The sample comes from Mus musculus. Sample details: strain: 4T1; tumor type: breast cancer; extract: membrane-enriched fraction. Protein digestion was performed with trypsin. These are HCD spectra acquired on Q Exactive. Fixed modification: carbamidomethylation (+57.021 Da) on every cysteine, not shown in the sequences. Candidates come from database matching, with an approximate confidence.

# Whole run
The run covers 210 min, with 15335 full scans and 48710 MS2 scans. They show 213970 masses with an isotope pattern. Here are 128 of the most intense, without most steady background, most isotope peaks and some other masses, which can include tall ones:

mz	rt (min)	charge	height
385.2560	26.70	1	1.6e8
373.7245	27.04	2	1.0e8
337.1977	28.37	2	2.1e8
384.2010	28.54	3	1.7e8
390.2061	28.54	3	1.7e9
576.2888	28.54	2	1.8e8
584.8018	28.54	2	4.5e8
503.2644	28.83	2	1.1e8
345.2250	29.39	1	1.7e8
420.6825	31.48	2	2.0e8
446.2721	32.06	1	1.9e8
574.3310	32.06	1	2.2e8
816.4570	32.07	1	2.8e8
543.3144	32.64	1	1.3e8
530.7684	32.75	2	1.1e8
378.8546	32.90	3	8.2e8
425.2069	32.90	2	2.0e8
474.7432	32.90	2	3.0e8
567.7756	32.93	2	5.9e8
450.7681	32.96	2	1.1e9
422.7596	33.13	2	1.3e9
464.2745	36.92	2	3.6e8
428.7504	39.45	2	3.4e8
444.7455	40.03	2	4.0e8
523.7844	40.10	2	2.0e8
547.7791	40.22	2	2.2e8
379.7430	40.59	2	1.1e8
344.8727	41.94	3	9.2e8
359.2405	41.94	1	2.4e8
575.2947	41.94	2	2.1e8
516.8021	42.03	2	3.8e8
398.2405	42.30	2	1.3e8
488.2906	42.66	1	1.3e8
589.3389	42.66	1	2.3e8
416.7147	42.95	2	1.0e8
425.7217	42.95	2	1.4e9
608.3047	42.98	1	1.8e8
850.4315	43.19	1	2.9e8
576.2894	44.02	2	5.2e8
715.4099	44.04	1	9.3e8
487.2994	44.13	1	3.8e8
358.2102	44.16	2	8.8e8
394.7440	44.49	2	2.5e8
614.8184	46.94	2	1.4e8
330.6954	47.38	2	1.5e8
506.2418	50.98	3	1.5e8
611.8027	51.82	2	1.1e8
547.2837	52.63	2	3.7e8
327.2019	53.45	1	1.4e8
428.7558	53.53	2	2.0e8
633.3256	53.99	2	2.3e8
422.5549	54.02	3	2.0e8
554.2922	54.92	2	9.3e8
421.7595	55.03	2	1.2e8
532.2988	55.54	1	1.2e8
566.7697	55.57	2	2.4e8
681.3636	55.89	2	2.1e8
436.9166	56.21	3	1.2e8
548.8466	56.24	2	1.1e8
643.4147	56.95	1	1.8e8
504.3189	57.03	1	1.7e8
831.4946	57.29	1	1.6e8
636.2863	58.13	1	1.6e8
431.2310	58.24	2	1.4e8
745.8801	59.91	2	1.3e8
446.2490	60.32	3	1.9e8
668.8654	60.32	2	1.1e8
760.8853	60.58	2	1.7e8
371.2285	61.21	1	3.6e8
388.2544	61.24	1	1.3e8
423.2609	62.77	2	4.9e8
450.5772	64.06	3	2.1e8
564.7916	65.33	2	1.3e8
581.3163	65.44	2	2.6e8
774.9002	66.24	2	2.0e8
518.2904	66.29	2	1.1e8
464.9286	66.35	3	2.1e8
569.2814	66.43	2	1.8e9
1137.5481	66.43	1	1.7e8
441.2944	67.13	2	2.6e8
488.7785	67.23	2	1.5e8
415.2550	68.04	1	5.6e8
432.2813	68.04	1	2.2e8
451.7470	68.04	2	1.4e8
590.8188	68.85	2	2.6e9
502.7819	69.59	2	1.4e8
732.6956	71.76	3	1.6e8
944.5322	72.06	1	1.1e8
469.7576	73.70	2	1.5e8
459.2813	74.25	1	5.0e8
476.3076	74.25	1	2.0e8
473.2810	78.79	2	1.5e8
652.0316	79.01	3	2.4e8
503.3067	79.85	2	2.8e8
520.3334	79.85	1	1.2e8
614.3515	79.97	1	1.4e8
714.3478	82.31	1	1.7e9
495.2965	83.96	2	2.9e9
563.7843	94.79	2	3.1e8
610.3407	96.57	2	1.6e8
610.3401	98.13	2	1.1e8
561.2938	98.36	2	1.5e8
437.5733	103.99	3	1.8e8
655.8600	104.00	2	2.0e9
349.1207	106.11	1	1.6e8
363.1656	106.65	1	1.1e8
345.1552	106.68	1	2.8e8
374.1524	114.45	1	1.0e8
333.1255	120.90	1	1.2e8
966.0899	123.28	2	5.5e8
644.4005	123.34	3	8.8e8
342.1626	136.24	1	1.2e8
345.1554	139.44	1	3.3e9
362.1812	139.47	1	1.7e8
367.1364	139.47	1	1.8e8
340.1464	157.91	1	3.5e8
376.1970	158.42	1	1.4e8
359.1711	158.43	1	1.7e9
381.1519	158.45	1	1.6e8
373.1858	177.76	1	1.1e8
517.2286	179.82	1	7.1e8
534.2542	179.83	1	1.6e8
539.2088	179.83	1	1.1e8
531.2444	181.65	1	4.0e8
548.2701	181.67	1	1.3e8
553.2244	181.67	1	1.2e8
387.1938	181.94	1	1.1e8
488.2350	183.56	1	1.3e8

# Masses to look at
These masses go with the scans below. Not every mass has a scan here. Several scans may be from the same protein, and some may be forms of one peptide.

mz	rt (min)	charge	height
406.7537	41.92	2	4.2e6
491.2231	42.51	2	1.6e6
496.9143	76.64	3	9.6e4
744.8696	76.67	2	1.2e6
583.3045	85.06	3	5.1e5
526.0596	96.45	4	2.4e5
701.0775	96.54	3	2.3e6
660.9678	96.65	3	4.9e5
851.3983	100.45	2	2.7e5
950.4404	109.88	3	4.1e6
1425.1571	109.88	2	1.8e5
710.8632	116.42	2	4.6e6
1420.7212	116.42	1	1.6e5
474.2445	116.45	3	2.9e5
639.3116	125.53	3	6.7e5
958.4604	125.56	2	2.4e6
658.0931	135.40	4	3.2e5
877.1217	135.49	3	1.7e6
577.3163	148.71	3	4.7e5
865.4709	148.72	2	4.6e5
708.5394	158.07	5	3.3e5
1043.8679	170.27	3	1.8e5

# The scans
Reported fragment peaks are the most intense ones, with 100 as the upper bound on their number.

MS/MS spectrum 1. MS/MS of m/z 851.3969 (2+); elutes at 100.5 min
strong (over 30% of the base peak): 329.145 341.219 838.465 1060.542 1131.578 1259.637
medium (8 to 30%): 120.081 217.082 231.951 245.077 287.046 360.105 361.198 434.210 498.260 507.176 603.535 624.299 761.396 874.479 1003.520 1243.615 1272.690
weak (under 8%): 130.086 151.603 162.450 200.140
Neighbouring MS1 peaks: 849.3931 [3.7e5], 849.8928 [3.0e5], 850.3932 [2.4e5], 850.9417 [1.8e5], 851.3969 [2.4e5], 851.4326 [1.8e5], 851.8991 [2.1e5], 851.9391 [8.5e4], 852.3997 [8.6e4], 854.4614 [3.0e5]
Fragment ions:
* 120.081 = imm F
* 130.086 = y1-NH3
* 217.082 = a2
* 245.077 = b2
* 341.219 = y3
* 360.105 = b3
* 838.465 = y8
What it could be: {"DEDEDFLPLDATPPK": 0.90}

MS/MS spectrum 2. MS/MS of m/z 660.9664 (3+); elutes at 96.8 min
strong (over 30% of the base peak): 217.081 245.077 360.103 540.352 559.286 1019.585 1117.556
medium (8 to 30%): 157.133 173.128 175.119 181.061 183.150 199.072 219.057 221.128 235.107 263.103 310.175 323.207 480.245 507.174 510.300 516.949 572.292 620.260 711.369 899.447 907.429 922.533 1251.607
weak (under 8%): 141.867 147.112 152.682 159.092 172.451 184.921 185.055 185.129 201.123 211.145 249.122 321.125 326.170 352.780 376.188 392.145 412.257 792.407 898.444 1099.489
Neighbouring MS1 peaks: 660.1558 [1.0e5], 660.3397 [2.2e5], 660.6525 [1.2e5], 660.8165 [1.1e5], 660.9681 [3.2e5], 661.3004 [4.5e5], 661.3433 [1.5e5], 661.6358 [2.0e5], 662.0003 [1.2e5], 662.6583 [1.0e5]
Compared with scan 1, this peptide measures about 279.10 Da heavier. Recurring here: scan 1's b2 and b3. Moved by the same mass: scan 1's y8 to 1117.556 (y10 here).
Fragment ions:
* 147.112 = y1
* 183.150 = internal LP-CO
* 201.123 = y2-NH3
* 211.145 = internal LP
* 217.081 = a2
* 235.107 = internal DF-CO
* 245.077 = b2
* 263.103 = internal DF
* 323.207 = internal PPK
* 326.170 = internal PLD
* 360.103 = b3
* 376.188 = internal DFL
* 392.145 = internal EDF
* 507.174 = internal DEDF
* 510.300 = y10-H3PO4^2+
* 540.352 = y5
* 559.286 = y10^2+
* 792.407 = y7
* 907.429 = y8
* 922.533 = y9-H3PO4
* 1019.585 = y10-H3PO4
* 1117.556 = y10
What it could be: {"DEDEDFLPLDAT[+79.9663]PPKAK": 0.95}

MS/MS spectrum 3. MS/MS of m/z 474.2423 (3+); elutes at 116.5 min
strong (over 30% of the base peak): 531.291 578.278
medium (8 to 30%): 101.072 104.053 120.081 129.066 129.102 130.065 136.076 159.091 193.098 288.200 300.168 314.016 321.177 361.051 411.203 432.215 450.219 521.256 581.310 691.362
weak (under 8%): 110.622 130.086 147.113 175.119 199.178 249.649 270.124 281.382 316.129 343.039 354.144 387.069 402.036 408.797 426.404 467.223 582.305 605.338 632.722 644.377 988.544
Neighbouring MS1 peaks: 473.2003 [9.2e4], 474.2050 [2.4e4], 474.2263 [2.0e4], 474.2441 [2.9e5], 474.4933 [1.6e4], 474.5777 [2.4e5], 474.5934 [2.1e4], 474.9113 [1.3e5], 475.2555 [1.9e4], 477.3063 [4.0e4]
Fragment ions:
* 101.072 = internal GA-CO
* 104.053 = imm M
* 129.066 = internal GA
* 129.102 = y1-H2O
* 130.086 = y1-NH3
* 147.113 = y1
* 159.091 = imm W
* 300.168 = internal WL
* 316.129 = b2
* 321.177 = y3
* 411.203 = b3-H2O
* 450.219 = y4
* 521.256 = y5
* 578.278 = y6
* 581.310 = b5-H2O
* 691.362 = y7
What it could be: {"EWLLGMLGAESSK": 0.99}

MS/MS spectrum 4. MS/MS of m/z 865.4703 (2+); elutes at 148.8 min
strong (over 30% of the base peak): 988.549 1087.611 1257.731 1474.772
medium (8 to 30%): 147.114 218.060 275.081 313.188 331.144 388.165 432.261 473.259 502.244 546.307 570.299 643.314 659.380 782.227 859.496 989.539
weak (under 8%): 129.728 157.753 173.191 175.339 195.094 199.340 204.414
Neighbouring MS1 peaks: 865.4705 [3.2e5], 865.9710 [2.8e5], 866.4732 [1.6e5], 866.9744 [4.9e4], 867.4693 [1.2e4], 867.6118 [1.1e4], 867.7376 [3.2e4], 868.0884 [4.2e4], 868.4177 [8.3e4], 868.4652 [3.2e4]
Fragment ions:
* 147.114 = y1
* 218.060 = internal GC
* 275.081 = internal GCG
* 313.188 = b4
* 331.144 = internal IGC
* 388.165 = internal IGCG
* 432.261 = y3
* 546.307 = y4
* 643.314 = b7
* 659.380 = y5
* 859.496 = y7
* 988.549 = y8
* 1087.611 = y9
* 1257.731 = y11
* 1474.772 = y13
What it could be: {"AAIGCGIVESILNWVK": 0.99}

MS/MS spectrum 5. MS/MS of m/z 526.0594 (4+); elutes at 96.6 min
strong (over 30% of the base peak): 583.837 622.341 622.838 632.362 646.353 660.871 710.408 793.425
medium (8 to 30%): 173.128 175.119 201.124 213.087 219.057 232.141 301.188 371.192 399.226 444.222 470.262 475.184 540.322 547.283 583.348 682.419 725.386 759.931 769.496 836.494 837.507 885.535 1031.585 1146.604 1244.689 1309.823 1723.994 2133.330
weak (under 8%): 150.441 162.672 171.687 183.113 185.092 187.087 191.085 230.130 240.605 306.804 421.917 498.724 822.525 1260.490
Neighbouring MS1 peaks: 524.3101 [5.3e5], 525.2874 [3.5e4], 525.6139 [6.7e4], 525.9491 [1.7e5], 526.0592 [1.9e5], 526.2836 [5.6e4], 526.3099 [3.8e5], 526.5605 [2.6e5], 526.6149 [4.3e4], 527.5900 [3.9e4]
Fragment ions:
* 173.128 = internal LS-CO
* 175.119 = y1
* 183.113 = internal LS-H2O
* 185.092 = internal PS
* 201.124 = internal LS
* 371.192 = internal LADA
* 399.226 = b4
* 421.917 = y12^3+
* 470.262 = b5
* 540.322 = y10^2+
* 583.348 = b6
* 583.837 = y11^2+
* 632.362 = y12^2+
* 660.871 = y13^2+
* 682.419 = b7
* 710.408 = y14^2+
* 759.931 = y15^2+
* 836.494 = y8
What it could be: {"VLADALVVGPSSRPPPGLSLR": 0.99}

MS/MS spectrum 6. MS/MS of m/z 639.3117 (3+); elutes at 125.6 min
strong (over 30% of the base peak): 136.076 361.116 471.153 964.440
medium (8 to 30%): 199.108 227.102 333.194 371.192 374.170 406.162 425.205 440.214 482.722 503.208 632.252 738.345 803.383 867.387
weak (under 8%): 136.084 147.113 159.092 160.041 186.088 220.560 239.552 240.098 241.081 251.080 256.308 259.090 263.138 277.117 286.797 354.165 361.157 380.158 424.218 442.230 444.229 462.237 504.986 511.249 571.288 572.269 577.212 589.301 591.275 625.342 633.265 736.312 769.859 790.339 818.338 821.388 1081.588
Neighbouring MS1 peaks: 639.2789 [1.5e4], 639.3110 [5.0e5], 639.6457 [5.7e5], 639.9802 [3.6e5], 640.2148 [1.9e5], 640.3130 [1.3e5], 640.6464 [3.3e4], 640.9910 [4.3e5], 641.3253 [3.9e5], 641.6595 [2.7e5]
Fragment ions:
* 136.076 = imm Y
* 147.113 = y1
* 159.092 = imm W
* 199.108 = internal PE-CO
* 227.102 = internal PE
* 240.098 = b2-H2O
* 241.081 = b2-NH3
* 259.090 = internal EE
* 277.117 = internal EF
* 333.194 = y2
* 354.165 = b3-NH3
* 361.157 = y5-NH3^2+
* 371.192 = b3
* 374.170 = internal PEF
* 406.162 = internal EFE
* 424.218 = b4-H2O
* 425.205 = b4-NH3
* 442.230 = b4
* 444.229 = y3-H2O
* 462.237 = y3
* 482.722 = y7^2+
* 571.288 = b5-H2O
* 572.269 = b5-NH3
* 589.301 = b5
* 591.275 = y4
* 632.252 = internal PEFEE
* 738.345 = y5
* 818.338 = internal PEFEEW
* 821.388 = b7-H2O
* 867.387 = y6
* 964.440 = y7
What it could be: {"QEIAFYSLPEFEEWK": 0.99}

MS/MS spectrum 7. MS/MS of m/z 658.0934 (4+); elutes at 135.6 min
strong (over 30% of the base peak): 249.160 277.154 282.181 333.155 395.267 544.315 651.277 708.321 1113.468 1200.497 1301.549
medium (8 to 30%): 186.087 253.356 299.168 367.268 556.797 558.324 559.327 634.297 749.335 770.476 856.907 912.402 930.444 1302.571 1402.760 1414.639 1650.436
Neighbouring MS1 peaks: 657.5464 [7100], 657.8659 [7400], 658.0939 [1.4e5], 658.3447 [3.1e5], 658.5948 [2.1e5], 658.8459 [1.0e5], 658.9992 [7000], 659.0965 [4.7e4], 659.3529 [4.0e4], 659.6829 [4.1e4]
Fragment ions:
* 186.087 = internal GQ
* 249.160 = a2
* 277.154 = b2
* 282.181 = internal PAL
* 333.155 = internal FGQ
* 395.267 = internal PALI
* 544.315 = b5
* 634.297 = y5
* 651.277 = y11^2+
* 749.335 = y6
* 770.476 = b7
* 856.907 = y15^2+
* 912.402 = y7
* 930.444 = y16^2+
* 1113.468 = y9
* 1200.497 = y10
* 1301.549 = y11
* 1414.639 = y12
What it could be: {"IYVPALIFGQLLTSSNYDDDEKK": 0.99}

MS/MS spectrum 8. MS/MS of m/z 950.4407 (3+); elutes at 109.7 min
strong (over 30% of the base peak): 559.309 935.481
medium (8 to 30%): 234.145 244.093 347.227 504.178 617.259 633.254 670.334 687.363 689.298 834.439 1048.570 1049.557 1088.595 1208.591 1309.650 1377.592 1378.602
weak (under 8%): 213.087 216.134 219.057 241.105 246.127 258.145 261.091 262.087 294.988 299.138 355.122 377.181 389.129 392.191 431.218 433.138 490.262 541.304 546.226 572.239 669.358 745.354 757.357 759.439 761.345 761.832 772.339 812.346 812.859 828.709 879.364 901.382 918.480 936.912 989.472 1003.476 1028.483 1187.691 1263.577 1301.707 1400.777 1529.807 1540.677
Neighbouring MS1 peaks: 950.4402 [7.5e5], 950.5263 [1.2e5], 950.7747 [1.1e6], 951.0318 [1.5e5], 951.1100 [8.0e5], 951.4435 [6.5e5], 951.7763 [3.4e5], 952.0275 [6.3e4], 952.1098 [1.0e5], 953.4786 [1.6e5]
Fragment ions:
* 213.087 = internal PD
* 216.134 = y2-H2O
* 234.145 = y2
* 244.093 = b3
* 261.091 = internal ME
* 262.087 = internal TC
* 347.227 = y3
* 377.181 = internal TFQ
* 389.129 = internal SGED
* 433.138 = internal GDME
* 490.262 = internal ITFQ
* 504.178 = b5
* 541.304 = y5-H2O
* 559.309 = y5
* 617.259 = b6
* 633.254 = internal PFSGED
* 669.358 = y6-H2O
* 670.334 = y6-NH3
* 687.363 = y6
* 689.298 = b13^2+
* 745.354 = b7
* 761.832 = b14-H2O^2+
* 812.346 = b15-H2O^2+
* 812.859 = b15-NH3^2+
* 834.439 = y7
* 901.382 = b16^2+
* 935.481 = y8
* 989.472 = b9
* 1048.570 = y9
* 1208.591 = y10
* 1309.650 = y11
* 1377.592 = b13
* 1378.602 = b13 isotope
* 1540.677 = b14
What it could be: {"AGDMELKPFSGEDYTCITFQPDLSK": 0.99}

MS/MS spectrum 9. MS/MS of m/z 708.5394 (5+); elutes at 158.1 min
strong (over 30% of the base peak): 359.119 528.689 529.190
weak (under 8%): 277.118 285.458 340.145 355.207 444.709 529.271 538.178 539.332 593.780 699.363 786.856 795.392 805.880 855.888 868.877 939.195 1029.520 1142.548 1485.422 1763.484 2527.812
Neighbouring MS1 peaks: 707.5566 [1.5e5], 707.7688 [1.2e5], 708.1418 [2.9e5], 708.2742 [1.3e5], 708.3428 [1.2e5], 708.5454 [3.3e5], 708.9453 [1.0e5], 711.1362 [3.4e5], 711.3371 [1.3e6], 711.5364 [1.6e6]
Fragment ions: nothing assigned
What it could be: unassigned

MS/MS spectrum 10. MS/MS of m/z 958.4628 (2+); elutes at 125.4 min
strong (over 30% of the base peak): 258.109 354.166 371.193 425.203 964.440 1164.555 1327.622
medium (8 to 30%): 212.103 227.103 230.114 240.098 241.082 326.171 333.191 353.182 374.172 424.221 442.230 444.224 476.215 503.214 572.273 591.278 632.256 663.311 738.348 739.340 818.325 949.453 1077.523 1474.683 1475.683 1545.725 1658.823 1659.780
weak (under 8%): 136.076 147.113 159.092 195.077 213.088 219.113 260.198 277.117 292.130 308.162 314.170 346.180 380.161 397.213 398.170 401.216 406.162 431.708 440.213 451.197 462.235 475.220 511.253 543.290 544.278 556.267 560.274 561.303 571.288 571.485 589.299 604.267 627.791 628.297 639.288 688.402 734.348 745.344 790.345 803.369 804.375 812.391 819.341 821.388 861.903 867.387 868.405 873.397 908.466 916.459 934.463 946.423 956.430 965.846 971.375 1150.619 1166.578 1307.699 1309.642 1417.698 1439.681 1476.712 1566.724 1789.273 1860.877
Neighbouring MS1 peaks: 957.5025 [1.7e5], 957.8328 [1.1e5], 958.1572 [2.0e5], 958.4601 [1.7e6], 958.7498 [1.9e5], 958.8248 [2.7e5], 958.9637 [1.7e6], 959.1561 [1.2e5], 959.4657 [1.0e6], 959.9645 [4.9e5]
The same neutral mass as scan 6, in a different charge state and at about the same time. Shared peaks include that scan's b5, y1, y2, y3, y4, y5, y6 and y7.
Fragment ions:
* 136.076 = imm Y
* 147.113 = y1
* 159.092 = imm W
* 219.113 = internal AF
* 227.103 = internal PE
* 230.114 = a2
* 240.098 = b2-H2O
* 241.082 = b2-NH3
* 258.109 = b2
* 277.117 = internal EF
* 314.170 = internal EIA
* 333.191 = y2
* 353.182 = b3-H2O
* 354.166 = b3-NH3
* 371.193 = b3
* 374.172 = internal PEF
* 380.161 = internal FYS-H2O
* 398.170 = internal FYS
* 406.162 = internal EFE
* 424.221 = b4-H2O
* 425.203 = b4-NH3
* 442.230 = b4
* 444.224 = y3-H2O
* 462.235 = y3
* 503.214 = internal PEFE
* 511.253 = internal FYSL
* 561.303 = a5
* 571.288 = b5-H2O
* 572.273 = b5-NH3
* 589.299 = b5
* 591.278 = y4
* 632.256 = internal PEFEE
* 734.348 = b6-H2O
* 738.348 = y5
* 821.388 = b7-H2O
* 867.387 = y6
* 934.463 = b8-H2O
* 946.423 = y7-H2O
* 949.453 = prec-H2O^2+
* 964.440 = y7
* 1077.523 = y8
* 1164.555 = y9
* 1327.622 = y10
* 1474.683 = y11
* 1475.683 = y11 isotope
* 1545.725 = y12
* 1658.823 = y13
What it could be: {"QEIAFYSLPEFEEWK": 0.99}

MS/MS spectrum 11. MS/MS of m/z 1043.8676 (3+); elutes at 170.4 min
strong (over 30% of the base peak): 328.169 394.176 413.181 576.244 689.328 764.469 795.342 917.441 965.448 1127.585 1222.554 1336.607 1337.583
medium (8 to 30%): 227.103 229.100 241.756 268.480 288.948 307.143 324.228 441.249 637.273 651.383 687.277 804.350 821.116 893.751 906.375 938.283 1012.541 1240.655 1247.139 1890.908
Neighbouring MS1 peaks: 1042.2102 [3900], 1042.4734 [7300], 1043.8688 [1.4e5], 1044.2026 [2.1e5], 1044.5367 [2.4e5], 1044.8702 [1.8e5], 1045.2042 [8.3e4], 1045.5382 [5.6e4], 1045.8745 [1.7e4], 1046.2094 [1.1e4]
Fragment ions:
* 227.103 = internal EP
* 229.100 = internal PM
* 307.143 = y2
* 324.228 = internal IPI
* 328.169 = internal PMV
* 394.176 = y3
* 413.181 = internal PEW
* 441.249 = internal IPMV
* 576.244 = internal PEWY
* 637.273 = y5
* 689.328 = internal PEWYI
* 795.342 = y7
* 804.350 = b6
* 917.441 = b7
* 965.448 = y9
* 1127.585 = b9
* 1222.554 = y12
* 1240.655 = b10
* 1336.607 = y13
What it could be: {"VEPEWYIPIIPMVLINGAEGIGTGWSCK": 0.90}

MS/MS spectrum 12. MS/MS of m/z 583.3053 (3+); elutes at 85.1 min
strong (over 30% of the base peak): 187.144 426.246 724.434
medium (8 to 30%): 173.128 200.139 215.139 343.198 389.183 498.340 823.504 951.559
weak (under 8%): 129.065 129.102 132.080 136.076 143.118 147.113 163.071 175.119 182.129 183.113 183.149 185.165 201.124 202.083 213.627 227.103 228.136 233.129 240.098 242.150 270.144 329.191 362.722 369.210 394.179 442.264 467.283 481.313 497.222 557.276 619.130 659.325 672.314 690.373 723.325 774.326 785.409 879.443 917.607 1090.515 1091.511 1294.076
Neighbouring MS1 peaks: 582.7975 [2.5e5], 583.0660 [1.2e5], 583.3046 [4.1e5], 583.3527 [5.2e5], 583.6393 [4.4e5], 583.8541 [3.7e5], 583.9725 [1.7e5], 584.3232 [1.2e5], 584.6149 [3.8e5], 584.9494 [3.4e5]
Fragment ions:
* 175.119 = y1
* 187.144 = a2
* 213.627 = y4^2+
* 215.139 = b2
* 329.191 = y3
* 343.198 = b3
* 426.246 = y4
* 497.222 = internal HIMD
* 672.314 = y6
What it could be: {"TLQQQINHIMDPPGR": 0.99}

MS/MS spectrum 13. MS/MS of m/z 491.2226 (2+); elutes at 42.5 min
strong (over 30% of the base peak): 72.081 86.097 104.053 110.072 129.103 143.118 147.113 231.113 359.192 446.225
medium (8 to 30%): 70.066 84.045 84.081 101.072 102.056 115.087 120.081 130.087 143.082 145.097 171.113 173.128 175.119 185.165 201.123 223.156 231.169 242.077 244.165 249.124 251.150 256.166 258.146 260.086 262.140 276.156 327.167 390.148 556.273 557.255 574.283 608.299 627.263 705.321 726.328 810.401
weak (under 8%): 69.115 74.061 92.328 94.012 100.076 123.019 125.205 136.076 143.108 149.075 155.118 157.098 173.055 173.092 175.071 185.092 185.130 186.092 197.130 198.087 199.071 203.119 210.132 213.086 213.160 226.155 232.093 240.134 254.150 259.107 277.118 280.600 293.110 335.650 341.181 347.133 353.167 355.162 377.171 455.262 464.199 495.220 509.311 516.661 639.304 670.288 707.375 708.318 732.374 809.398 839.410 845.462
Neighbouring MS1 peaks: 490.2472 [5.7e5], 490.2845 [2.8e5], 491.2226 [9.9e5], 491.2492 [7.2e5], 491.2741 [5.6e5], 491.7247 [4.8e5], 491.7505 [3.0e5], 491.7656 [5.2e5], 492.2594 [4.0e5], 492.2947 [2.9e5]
Fragment ions:
* 70.066 = imm P
* 84.045 = imm E-H2O
* 84.081 = imm K-NH3
* 101.072 = imm Q
* 102.056 = a1
* 104.053 = imm M
* 120.081 = imm F
* 129.103 = y1-H2O
* 130.087 = y1-NH3
* 147.113 = y1
* 249.124 = a2
* 259.107 = b2-H2O
* 262.140 = y2
* 277.118 = b2
* 341.181 = y3-H2O
* 353.167 = y6^2+
* 359.192 = y3
* 390.148 = b3-H2O
* 446.225 = y4
* 556.273 = y5-H2O
* 557.255 = y5-NH3
* 574.283 = y5
* 705.321 = y6
What it could be: {"EFMQSPDK": 0.99}
Probably co-isolated: AALVYSDDK (2+), giving b2 143.082, b3 256.166, y4 464.199, y5 627.263, y6 726.328, y7 839.410

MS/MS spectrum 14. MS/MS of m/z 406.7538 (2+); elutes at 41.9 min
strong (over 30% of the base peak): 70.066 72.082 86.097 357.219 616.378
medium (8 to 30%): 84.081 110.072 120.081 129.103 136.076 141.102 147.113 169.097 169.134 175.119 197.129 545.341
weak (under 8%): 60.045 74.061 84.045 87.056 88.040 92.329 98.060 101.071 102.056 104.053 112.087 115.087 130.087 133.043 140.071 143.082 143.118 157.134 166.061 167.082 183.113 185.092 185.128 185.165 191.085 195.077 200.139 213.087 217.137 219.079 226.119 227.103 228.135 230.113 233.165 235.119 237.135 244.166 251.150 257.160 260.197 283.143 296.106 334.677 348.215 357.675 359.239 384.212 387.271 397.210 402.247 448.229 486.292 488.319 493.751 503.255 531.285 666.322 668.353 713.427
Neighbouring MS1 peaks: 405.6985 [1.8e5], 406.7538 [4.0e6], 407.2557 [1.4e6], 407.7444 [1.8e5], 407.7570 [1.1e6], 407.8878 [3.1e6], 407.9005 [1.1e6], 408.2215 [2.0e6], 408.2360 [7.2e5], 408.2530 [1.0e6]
Fragment ions:
* 70.066 = imm P
* 72.082 = imm V
* 74.061 = imm T
* 86.097 = imm L/I
* 112.087 = imm R-NH3
* 141.102 = internal PA-CO
* 169.097 = internal PA
* 169.134 = a2
* 175.119 = y1
* 197.129 = b2
* 226.119 = internal PAG
* 230.113 = internal AGT
* 257.160 = y2-NH3
* 348.215 = y7-H2O^2+
* 357.219 = y7^2+
* 387.271 = y3
* 488.319 = y4
* 545.341 = y5
* 616.378 = y6
* 713.427 = y7
What it could be: {"VPAGTLVR": 0.99}

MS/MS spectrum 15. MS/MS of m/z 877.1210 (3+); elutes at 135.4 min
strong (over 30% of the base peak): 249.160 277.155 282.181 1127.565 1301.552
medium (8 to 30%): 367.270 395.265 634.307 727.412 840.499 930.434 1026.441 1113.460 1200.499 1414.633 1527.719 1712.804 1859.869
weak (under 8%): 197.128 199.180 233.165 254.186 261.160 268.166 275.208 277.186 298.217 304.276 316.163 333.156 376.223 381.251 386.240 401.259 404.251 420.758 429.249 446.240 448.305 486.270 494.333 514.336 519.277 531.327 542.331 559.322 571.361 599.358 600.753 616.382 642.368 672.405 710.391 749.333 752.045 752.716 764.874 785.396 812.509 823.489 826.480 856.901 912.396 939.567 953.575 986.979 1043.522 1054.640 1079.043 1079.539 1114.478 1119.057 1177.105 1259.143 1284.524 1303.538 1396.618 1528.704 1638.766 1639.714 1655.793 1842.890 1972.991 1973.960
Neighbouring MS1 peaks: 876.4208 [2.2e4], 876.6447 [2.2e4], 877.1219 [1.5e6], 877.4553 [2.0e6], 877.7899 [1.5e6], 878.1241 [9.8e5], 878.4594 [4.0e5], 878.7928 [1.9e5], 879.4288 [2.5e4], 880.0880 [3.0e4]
Same neutral mass as scan 7, in a different charge state and at about the same time. Recurring here: scan 7's y6, y7, y9, y10, y11, y12, y15^2+ and y16^2+.
Fragment ions:
* 197.128 = internal VP
* 233.165 = internal IF-CO
* 249.160 = a2
* 261.160 = internal IF
* 268.166 = internal VPA
* 275.208 = y2
* 277.155 = b2
* 282.181 = internal PAL
* 333.156 = internal FGQ
* 376.223 = b3
* 381.251 = internal VPAL
* 386.240 = y3-H2O
* 395.265 = internal PALI
* 404.251 = y3
* 446.240 = internal IFGQ
* 519.277 = y4
* 542.331 = internal PALIF
* 599.358 = internal PALIFG
* 600.753 = y10^2+
* 634.307 = y5
* 749.333 = y6
* 752.045 = y20^3+
* 856.901 = y15^2+
* 912.396 = y7
* 930.434 = y16^2+
* 986.979 = y17^2+
* 1026.441 = y8
* 1043.522 = y18^2+
* 1079.043 = y19^2+
* 1079.539 = y19^2+ isotope
* 1113.460 = y9
* 1119.057 = y20-NH3^2+
* 1127.565 = y20^2+
* 1177.105 = y21^2+
* 1200.499 = y10
* 1284.524 = y11-NH3
* 1301.552 = y11
* 1396.618 = y12-H2O
* 1414.633 = y12
* 1527.719 = y13
* 1638.766 = y14-NH3
* 1655.793 = y14
* 1712.804 = y15
* 1859.869 = y16
What it could be: {"IYVPALIFGQLLTSSNYDDDEKK": 0.99}

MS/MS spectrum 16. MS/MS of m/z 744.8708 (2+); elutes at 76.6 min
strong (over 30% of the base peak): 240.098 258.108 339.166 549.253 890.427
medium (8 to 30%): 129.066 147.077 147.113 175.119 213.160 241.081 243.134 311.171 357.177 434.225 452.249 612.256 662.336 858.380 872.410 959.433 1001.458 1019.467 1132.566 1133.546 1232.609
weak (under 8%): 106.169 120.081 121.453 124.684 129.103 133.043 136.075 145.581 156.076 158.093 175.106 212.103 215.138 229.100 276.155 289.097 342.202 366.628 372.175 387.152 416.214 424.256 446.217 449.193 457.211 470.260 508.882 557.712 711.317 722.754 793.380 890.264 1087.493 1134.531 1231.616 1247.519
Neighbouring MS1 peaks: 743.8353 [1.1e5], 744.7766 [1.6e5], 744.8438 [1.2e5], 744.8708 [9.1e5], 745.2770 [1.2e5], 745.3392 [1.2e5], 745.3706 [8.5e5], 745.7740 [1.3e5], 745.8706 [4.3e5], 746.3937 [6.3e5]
Fragment ions:
* 129.103 = y1-H2O
* 147.113 = y1
* 213.160 = internal VL
* 215.138 = internal LE-CO
* 229.100 = internal PM
* 240.098 = b2-H2O
* 241.081 = b2-NH3
* 243.134 = internal LE
* 258.108 = b2
* 276.155 = y2
* 339.166 = b3-H2O
* 342.202 = internal VLE
* 357.177 = b3
* 416.214 = y4-H2O
* 434.225 = y4
* 452.249 = b4-H2O
* 457.211 = internal PMLN[+0.9840]
* 470.260 = b4
* 549.253 = y5
* 662.336 = y6
* 793.380 = y7
* 872.410 = y8-H2O
* 890.427 = y8
* 1001.458 = y9-H2O
* 1019.467 = y9
* 1132.566 = y10
* 1231.616 = y11
What it could be: {"EQVLEPMLN[+0.9840]GTEK": 0.99}

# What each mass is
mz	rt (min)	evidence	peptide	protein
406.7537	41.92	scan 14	VPAGTLVR	Ptgfrn
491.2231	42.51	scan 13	EFMQSPDK	Pacc1
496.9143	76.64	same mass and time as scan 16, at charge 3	EQVLEPMLN[+0.9840]GTEK	Top2a
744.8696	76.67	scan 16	EQVLEPMLN[+0.9840]GTEK	Top2a
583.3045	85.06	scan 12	TLQQQINHIMDPPGR	Tamm41
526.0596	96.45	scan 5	VLADALVVGPSSRPPPGLSLR	Ptgfrn
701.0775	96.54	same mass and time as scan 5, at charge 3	VLADALVVGPSSRPPPGLSLR	Ptgfrn
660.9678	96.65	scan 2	DEDEDFLPLDAT[+79.9663]PPKAK	Top2a
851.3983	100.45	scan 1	DEDEDFLPLDATPPK	Top2a
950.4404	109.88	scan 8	AGDMELKPFSGEDYTCITFQPDLSK	Top2a
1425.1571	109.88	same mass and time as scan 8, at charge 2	AGDMELKPFSGEDYTCITFQPDLSK	Top2a
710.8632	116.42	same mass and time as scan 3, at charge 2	EWLLGMLGAESSK	Top2a
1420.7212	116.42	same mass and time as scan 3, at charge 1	EWLLGMLGAESSK	Top2a
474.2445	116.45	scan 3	EWLLGMLGAESSK	Top2a
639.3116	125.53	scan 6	QEIAFYSLPEFEEWK	Top2a
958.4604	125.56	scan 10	QEIAFYSLPEFEEWK	Top2a
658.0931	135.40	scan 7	IYVPALIFGQLLTSSNYDDDEKK	Top2a
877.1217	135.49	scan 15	IYVPALIFGQLLTSSNYDDDEKK	Top2a
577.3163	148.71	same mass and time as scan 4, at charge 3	AAIGCGIVESILNWVK	Top2a
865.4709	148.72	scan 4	AAIGCGIVESILNWVK	Top2a
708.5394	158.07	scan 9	unknown	-
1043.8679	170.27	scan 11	VEPEWYIPIIPMVLINGAEGIGTGWSCK	Top2a

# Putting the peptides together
- Scans 1, 2, 3, 4, 6, 7, 8, 10, 11, 15 and 16: 9 peptides of DNA topoisomerase 2-alpha (Top2a, Q01320). These scans cover residues 134-156, 200-224, 400-415, 584-598, 835-862, 936-948, 1034-1046 and 1339-1355 of its 1528 residues.
- Scans 5 and 14: 2 peptides of Prostaglandin F2 receptor negative regulator (Ptgfrn, Q9WV91). These scans cover residues 26-33 and 140-160 of its 879 residues.